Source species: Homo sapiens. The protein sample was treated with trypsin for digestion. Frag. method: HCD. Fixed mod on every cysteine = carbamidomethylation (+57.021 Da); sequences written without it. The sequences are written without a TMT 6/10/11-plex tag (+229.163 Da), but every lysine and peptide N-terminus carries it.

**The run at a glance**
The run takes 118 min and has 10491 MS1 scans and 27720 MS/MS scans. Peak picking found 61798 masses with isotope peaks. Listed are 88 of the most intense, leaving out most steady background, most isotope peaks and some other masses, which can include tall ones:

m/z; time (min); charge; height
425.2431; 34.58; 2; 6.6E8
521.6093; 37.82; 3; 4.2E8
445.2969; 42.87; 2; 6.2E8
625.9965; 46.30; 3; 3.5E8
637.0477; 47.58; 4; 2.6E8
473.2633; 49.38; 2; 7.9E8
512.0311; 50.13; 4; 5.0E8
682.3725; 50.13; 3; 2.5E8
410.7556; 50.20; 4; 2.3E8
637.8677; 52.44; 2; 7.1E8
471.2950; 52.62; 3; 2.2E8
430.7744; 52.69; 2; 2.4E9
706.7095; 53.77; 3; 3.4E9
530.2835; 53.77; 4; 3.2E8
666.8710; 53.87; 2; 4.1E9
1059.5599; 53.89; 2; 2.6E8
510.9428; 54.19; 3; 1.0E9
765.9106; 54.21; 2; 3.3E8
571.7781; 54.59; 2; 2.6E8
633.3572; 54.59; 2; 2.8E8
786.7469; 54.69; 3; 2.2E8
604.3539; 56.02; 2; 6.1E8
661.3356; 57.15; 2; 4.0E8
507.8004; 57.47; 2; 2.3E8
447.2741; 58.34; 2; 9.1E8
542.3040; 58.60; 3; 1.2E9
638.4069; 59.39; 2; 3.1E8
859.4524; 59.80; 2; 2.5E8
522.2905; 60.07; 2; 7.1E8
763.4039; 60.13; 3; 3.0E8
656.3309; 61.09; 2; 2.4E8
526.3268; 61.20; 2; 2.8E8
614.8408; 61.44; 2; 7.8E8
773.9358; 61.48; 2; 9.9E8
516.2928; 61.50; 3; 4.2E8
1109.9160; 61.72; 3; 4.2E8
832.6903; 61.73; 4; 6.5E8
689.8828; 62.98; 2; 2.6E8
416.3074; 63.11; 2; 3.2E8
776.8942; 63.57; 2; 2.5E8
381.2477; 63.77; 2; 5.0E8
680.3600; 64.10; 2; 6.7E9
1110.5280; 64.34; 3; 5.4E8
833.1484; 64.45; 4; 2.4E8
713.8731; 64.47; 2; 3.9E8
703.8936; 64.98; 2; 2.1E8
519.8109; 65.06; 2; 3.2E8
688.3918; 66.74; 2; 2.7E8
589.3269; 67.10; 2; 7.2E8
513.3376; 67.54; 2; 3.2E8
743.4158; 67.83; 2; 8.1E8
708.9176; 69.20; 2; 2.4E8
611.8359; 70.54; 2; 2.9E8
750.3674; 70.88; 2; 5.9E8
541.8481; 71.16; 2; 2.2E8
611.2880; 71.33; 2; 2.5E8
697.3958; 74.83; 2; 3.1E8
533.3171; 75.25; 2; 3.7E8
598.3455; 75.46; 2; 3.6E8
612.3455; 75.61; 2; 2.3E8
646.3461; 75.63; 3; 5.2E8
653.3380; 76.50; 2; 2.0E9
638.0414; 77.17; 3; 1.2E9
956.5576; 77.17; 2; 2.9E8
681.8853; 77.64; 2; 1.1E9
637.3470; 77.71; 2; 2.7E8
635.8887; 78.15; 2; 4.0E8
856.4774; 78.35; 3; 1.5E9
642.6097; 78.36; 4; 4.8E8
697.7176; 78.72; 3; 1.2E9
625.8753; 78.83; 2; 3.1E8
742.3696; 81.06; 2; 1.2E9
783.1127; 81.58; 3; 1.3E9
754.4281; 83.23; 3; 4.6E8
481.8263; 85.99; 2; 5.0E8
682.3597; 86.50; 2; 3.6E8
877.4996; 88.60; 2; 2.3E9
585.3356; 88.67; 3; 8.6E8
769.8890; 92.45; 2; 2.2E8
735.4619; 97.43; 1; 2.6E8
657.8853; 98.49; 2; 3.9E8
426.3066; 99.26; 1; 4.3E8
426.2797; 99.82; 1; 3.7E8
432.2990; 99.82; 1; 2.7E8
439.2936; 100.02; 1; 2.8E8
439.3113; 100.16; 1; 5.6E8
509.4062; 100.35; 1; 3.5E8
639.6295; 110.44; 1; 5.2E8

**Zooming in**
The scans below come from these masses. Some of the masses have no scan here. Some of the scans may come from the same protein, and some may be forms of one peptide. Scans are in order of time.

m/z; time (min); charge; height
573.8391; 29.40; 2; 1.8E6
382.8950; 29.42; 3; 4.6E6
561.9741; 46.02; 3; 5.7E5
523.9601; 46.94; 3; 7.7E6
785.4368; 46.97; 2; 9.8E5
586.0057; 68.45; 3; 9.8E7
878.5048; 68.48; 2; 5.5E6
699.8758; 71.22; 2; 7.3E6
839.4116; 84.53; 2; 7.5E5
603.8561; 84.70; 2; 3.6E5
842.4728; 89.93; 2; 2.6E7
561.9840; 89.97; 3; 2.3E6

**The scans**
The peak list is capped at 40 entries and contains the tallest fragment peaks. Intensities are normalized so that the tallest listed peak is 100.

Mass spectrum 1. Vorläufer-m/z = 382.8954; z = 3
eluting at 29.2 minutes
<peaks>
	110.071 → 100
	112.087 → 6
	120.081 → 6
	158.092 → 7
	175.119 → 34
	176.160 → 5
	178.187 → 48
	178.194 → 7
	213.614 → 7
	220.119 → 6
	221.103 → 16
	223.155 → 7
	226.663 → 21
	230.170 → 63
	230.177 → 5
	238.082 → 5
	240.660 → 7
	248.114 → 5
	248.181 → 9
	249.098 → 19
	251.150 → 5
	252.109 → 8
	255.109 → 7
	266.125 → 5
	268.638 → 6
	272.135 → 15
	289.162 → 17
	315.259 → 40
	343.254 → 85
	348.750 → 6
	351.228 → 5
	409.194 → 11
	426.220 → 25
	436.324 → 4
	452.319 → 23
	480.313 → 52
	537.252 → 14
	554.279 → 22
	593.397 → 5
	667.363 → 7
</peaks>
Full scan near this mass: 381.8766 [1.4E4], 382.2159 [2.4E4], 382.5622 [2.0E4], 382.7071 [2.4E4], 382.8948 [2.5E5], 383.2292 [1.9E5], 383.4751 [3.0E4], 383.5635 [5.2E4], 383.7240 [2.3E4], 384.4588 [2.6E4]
Ions assigned: 110.071 (H immonium); 112.087 (R-17 immonium); 158.092 (y1-17); 175.119 (y1); 213.614 (y3^2); 223.155 (int HL-28); 230.170 (tag ion); 240.660 (b2^2); 251.150 (int HL); 252.109 (int HN); 266.125 (int QH); 272.135 (y2-17); 289.162 (y2); 315.259 (a1); 343.254 (b1); 409.194 (y3-17); 426.220 (y3); 452.319 (a2); 480.313 (b2); 537.252 (y4-17); 554.279 (y4); 593.397 (b3); 667.363 (y5)
Best candidate: IHLQHNR [99%]
Source protein: Lumican (LUM, P51884)

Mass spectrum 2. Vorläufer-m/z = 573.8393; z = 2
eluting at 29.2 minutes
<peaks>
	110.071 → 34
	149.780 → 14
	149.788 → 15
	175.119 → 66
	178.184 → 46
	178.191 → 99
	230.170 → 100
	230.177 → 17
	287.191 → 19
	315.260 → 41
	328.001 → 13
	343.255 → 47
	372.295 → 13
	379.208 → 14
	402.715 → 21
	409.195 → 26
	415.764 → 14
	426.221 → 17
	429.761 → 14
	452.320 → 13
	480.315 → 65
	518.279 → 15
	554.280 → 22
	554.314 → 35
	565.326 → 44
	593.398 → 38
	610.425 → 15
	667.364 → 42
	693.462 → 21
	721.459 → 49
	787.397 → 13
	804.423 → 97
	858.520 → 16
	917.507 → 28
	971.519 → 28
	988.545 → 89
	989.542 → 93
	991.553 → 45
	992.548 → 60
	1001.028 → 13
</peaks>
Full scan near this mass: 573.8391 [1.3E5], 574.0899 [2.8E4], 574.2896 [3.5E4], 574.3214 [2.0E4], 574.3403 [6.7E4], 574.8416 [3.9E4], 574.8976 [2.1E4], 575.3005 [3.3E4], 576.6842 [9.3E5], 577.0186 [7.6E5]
Same neutral mass as scan 1, at another charge and at about the same time. Shared peaks include that scan's b1, b2, b3, y1, y3, y4 and y5.
Ions assigned: 110.071 (H immonium); 175.119 (y1); 230.170 (tag ion); 315.260 (a1); 343.255 (b1); 379.208 (int HLQ); 402.715 (y6^2); 409.195 (y3-17); 426.221 (y3); 429.761 (b5^2); 452.320 (a2); 480.315 (b2); 554.280 (y4); 565.326 (parent-17^2); 593.398 (b3); 667.364 (y5); 693.462 (a4); 721.459 (b4); 787.397 (y6-17); 804.423 (y6); 858.520 (b5)
Best candidate: IHLQHNR [99%]
Source protein: Lumican (LUM, P51884)

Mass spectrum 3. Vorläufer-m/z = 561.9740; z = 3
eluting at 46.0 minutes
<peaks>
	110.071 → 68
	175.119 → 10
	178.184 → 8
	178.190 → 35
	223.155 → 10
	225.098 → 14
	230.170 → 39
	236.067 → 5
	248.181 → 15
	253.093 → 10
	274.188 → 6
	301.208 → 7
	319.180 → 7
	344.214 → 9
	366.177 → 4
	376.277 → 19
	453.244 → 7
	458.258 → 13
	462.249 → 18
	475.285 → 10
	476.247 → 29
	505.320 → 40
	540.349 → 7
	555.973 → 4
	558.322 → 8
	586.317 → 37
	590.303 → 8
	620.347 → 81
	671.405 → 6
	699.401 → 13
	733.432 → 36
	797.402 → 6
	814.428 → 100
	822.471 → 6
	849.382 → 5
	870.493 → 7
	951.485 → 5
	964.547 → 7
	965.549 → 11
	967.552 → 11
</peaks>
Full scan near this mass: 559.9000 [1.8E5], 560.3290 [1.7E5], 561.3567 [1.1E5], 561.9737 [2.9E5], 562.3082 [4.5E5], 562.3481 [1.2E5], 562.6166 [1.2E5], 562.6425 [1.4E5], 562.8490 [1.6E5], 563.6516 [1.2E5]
Ions assigned: 110.071 (H immonium); 225.098 (int DH-28); 230.170 (tag ion); 253.093 (int DH); 344.214 (b1); 366.177 (int IDH); 376.277 (y1); 458.258 (b2); 476.247 (b6^2); 505.320 (y2); 555.973 (parent-18^3); 558.322 (a3); 586.317 (b3); 590.303 (b8^2); 620.347 (y3); 671.405 (a4); 699.401 (b4); 733.432 (y4); 797.402 (b5-17); 814.428 (b5); 870.493 (y5); 951.485 (b6)
Best candidate: NNQIDHIDEK [99%]
Source protein: Lumican (LUM, P51884)

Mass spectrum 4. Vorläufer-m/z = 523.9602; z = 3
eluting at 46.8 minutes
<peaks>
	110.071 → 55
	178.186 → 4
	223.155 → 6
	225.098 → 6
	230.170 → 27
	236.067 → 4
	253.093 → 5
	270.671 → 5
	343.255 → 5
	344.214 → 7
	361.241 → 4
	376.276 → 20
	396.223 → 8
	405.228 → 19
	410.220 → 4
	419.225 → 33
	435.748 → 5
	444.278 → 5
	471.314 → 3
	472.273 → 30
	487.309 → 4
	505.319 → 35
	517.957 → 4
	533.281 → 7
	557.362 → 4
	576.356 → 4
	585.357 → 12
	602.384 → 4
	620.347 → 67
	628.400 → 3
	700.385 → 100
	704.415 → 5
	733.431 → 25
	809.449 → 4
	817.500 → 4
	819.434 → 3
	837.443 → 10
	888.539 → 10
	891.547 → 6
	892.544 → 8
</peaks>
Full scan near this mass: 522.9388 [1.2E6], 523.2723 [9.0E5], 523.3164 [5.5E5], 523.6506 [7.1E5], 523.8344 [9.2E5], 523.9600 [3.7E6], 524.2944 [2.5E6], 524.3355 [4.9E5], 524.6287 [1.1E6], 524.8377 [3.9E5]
Against scan 3, this peptide measures about 114.04 Da lighter. Shared peaks include scan 3's b1, y1, y2, y3 and y4. Moved by the same mass, divided by the ion's charge: scan 3's b3 to 472.273 (b2 here), b4 to 585.357 (b3 here), b5 to 700.385 (b4 here), b6 to 837.443 (b5 here), b6^2 to 419.225 (b5^2 here).
Ions assigned: 110.071 (H immonium); 225.098 (int DH-28); 230.170 (tag ion); 253.093 (int DH); 344.214 (b1); 376.276 (y1); 410.220 (b5-18^2); 419.225 (b5^2); 435.748 (y5^2); 444.278 (a2); 472.273 (b2); 487.309 (y2-18); 505.319 (y2); 517.957 (parent-18^3); 533.281 (b7^2); 557.362 (a3); 585.357 (b3); 620.347 (y3); 700.385 (b4); 733.431 (y4); 809.449 (a5); 819.434 (b5-18); 837.443 (b5)
Best candidate: NQIDHIDEK [99%]
Source protein: Lumican (LUM, P51884)

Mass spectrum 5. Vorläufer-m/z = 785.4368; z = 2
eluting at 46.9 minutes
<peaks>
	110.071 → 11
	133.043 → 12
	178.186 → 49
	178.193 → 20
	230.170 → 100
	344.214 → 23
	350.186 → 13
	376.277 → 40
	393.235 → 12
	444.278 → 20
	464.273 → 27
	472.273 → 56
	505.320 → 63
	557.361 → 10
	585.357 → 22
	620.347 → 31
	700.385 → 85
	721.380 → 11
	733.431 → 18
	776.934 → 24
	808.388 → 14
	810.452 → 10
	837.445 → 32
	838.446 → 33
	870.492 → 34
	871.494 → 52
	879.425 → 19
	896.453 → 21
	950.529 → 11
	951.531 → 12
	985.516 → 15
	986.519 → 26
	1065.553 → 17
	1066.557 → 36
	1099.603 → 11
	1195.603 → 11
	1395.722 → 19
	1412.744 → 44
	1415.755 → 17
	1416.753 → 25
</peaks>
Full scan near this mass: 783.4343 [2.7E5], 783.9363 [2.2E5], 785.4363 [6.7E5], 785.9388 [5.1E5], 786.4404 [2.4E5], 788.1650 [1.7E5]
The same neutral mass as scan 4, at another charge and at about the same time. Recurring here: scan 4's b2, b3, b4, b5, y1, y2, y3 and y4.
Ions assigned: 110.071 (H immonium); 230.170 (tag ion); 344.214 (b1); 376.277 (y1); 444.278 (a2); 472.273 (b2); 505.320 (y2); 557.361 (a3); 585.357 (b3); 620.347 (y3); 700.385 (b4); 733.431 (y4); 837.445 (b5); 838.446 (b5 13C); 870.492 (y5); 950.529 (b6); 951.531 (b6 13C); 985.516 (y6); 1065.553 (b7)
Best candidate: NQIDHIDEK [99%]
Source protein: Lumican (LUM, P51884)

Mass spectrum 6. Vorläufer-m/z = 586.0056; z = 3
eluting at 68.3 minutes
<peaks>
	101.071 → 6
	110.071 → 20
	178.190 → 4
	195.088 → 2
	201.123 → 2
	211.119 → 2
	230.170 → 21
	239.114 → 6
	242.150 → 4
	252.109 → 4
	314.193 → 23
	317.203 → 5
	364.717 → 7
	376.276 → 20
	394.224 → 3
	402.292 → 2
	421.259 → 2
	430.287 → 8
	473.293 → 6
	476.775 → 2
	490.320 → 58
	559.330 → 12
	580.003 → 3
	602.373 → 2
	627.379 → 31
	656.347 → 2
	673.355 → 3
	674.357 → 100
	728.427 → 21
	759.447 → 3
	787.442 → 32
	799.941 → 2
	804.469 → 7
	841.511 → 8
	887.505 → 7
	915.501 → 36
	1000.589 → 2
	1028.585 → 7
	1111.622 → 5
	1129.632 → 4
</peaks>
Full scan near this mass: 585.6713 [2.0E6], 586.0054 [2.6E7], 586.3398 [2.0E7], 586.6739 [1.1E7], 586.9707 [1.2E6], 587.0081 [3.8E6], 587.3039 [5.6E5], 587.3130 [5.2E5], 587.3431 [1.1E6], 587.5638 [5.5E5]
Ions assigned: 101.071 (Q immonium); 110.071 (H immonium); 211.119 (int TH-28); 230.170 (tag ion); 239.114 (int TH); 242.150 (int LQ); 252.109 (int HN); 314.193 (y3^2); 317.203 (b1); 364.717 (y4^2); 376.276 (y1); 402.292 (a2); 421.259 (y5^2); 430.287 (b2); 473.293 (y2-17); 476.775 (y6-17^2); 490.320 (y2); 559.330 (b3); 580.003 (parent-18^3); 627.379 (y3); 656.347 (b4-18); 674.357 (b4); 728.427 (y4); 759.447 (a5); 787.442 (b5); 841.511 (y5); 887.505 (a6); 915.501 (b6); 1000.589 (a7); 1028.585 (b7); 1111.622 (b8-18); 1129.632 (b8)
Best candidate: SLEDLQLTHNK [99%]
Source protein: Lumican (LUM, P51884)

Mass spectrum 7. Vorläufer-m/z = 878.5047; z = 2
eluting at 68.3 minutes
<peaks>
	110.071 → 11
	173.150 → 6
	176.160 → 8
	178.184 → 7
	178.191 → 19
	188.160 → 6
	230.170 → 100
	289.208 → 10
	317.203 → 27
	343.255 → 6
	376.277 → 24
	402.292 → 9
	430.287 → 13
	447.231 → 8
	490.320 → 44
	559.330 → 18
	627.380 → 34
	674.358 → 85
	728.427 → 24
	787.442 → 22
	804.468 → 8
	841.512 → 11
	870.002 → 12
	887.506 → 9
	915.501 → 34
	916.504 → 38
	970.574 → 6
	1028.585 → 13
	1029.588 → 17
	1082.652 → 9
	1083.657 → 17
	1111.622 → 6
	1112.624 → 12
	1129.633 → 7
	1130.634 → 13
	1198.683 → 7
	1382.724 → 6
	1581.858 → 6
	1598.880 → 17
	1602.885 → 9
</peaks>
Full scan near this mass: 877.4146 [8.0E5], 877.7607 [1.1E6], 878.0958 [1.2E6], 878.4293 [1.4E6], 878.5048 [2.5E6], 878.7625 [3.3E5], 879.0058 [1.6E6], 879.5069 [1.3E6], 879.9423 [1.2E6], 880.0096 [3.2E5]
Same neutral mass as scan 6, at another charge and at about the same time. The peaks in common include scan 6's b6, b7, b8, y1, y2, y3, y4 and y5.
Ions assigned: 110.071 (H immonium); 230.170 (tag ion); 289.208 (a1); 317.203 (b1); 376.277 (y1); 402.292 (a2); 430.287 (b2); 490.320 (y2); 559.330 (b3); 627.380 (y3); 674.358 (b4); 728.427 (y4); 787.442 (b5); 841.512 (y5); 887.506 (a6); 915.501 (b6); 916.504 (b6 13C); 1028.585 (b7); 1029.588 (b7 13C); 1082.652 (y7); 1111.622 (b8-18); 1129.633 (b8)
Best candidate: SLEDLQLTHNK [99%]
Source protein: Lumican (LUM, P51884)

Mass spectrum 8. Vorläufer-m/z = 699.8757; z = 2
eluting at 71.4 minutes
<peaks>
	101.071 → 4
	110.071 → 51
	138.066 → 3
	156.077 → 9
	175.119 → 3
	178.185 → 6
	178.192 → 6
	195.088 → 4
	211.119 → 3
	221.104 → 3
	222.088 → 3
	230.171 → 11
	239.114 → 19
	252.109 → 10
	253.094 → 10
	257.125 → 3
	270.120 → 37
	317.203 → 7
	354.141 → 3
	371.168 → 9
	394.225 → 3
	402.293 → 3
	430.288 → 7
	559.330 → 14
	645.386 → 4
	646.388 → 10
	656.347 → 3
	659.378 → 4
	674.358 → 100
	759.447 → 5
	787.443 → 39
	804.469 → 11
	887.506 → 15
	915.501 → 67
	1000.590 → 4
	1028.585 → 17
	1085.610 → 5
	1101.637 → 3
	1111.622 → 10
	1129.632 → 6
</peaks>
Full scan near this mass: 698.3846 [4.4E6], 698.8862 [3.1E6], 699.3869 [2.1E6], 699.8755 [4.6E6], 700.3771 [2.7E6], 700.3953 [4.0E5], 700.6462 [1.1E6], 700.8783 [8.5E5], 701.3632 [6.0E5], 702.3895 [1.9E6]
Against scan 7, the neutral mass is about 357.26 Da lighter. The peaks in common include that scan's b1, b2, b3, b4, b5, b6, b7 and b8. Shifted by that mass: that scan's y3 to 270.120 (y2 here), y4 to 371.168 (y3 here).
Ions assigned: 101.071 (Q immonium); 110.071 (H immonium); 211.119 (int TH-28); 221.104 (int TH-18); 230.171 (tag ion); 239.114 (int TH); 252.109 (y2-18); 253.094 (y2-17); 270.120 (y2); 317.203 (b1); 354.141 (y3-17); 371.168 (y3); 402.293 (a2); 430.288 (b2); 559.330 (b3); 656.347 (b4-18); 674.358 (b4); 759.447 (a5); 787.443 (b5); 887.506 (a6); 915.501 (b6); 1000.590 (a7); 1028.585 (b7); 1101.637 (a8); 1111.622 (b8-18); 1129.632 (b8)
Best candidate: SLEDLQLTHN [99%]
Source protein: Lumican (LUM, P51884)

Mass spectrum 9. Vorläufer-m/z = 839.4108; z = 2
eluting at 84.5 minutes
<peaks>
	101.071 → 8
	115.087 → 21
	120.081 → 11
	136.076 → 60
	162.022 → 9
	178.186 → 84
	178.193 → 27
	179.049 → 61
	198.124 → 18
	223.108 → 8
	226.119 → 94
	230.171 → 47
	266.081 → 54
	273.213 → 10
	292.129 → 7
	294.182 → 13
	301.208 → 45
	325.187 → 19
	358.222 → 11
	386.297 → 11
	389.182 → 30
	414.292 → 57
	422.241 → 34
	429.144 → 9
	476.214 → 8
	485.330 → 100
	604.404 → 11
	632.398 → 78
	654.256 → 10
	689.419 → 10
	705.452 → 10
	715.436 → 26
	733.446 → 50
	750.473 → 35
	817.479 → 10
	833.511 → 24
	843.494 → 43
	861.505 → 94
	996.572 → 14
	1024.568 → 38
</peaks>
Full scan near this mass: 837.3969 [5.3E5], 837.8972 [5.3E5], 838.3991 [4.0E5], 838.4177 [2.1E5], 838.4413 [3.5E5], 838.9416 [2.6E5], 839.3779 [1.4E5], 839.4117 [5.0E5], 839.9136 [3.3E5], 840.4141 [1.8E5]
Ions assigned: 101.071 (Q immonium); 120.081 (F immonium); 136.076 (Y immonium); 179.049 (y1); 198.124 (int PQ-28); 226.119 (int PQ); 230.171 (tag ion); 266.081 (y2); 273.213 (a1); 292.129 (int QY); 301.208 (b1); 386.297 (a2); 389.182 (int QYP); 414.292 (b2); 429.144 (y3); 476.214 (int PQYS); 485.330 (b3); 604.404 (a4); 632.398 (b4); 654.256 (y5); 705.452 (a5); 715.436 (b5-18); 733.446 (b5); 833.511 (a6); 843.494 (b6-18); 861.505 (b6); 996.572 (a7); 1024.568 (b7)
Best candidate: AIAFTQYPQYSC [99%]
Source protein: Ferrochelatase, mitochondrial (FECH, P22830)

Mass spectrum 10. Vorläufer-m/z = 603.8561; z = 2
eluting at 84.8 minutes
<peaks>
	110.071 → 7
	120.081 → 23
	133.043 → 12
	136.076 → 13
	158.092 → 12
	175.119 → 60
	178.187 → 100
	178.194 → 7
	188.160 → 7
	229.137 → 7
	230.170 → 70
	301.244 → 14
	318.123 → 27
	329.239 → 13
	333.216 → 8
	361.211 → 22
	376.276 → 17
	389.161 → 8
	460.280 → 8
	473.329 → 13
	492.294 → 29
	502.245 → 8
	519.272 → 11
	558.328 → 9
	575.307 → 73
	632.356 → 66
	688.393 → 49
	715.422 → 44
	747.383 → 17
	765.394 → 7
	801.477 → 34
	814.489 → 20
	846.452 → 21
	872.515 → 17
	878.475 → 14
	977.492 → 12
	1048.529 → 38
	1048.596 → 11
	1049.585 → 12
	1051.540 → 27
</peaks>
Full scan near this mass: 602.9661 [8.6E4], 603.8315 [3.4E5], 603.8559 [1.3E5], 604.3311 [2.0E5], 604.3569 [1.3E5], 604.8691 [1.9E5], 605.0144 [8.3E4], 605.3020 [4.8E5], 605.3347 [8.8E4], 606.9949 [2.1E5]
Ions assigned: 120.081 (F immonium); 158.092 (y1-17); 175.119 (y1); 230.170 (tag ion); 301.244 (a1); 329.239 (b1); 492.294 (y4); 715.422 (b5); 747.383 (y7-18); 765.394 (y7); 814.489 (b6); 878.475 (y8)
Best candidate: VLSADVFAR [99%]
Source protein: Methionine--tRNA ligase, cytoplasmic (MARS1, P56192)

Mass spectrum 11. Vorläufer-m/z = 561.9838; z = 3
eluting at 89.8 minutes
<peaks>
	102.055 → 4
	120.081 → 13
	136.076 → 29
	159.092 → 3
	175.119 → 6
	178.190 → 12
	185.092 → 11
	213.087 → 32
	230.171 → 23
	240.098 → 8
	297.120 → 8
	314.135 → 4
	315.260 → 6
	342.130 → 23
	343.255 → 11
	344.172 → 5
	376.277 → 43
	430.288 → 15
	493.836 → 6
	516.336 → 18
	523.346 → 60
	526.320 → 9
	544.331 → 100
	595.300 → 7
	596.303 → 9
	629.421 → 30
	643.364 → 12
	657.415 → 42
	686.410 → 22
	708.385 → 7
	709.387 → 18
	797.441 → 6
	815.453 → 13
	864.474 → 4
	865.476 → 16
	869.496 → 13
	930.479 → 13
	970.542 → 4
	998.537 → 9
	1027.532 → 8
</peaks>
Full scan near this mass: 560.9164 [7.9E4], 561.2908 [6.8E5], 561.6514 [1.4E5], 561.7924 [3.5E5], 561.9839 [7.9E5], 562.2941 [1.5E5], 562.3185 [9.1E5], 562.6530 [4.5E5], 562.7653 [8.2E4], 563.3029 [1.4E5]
Ions assigned: 102.055 (E immonium); 120.081 (F immonium); 136.076 (Y immonium); 185.092 (int PD-28); 213.087 (int PD); 230.171 (tag ion); 315.260 (a1); 342.130 (int PDE); 343.255 (b1); 376.277 (y1); 430.288 (b2); 516.336 (a3); 523.346 (y2); 526.320 (b3-18); 544.331 (b3); 629.421 (a4); 657.415 (b4); 686.410 (y3); 797.441 (y4-18); 815.453 (y4); 869.496 (b6); 930.479 (y5); 970.542 (a7); 998.537 (b7); 1027.532 (y6)
Best candidate: ISNIPDEYFK [99%]
Source protein: Lumican (LUM, P51884)

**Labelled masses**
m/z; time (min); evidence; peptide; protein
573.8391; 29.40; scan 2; IHLQHNR; LUM
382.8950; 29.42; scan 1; IHLQHNR; LUM
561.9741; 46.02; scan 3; NNQIDHIDEK; LUM
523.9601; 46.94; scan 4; NQIDHIDEK; LUM
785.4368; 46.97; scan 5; NQIDHIDEK; LUM
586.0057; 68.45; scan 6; SLEDLQLTHNK; LUM
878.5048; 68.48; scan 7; SLEDLQLTHNK; LUM
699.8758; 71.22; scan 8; SLEDLQLTHN; LUM
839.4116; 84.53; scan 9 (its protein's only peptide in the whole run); AIAFTQYPQYSC; FECH (rests on one peptide)
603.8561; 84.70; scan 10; VLSADVFAR; MARS1
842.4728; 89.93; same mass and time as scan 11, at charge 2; ISNIPDEYFK; LUM
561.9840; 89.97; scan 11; ISNIPDEYFK; LUM

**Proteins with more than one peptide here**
- Scans 1, 2, 3, 4, 5, 6, 7, 8 and 11: 6 peptides of Lumican (LUM, P51884). These scans cover residues 75-84, 138-148, 164-170 and 217-226 of its 338 residues.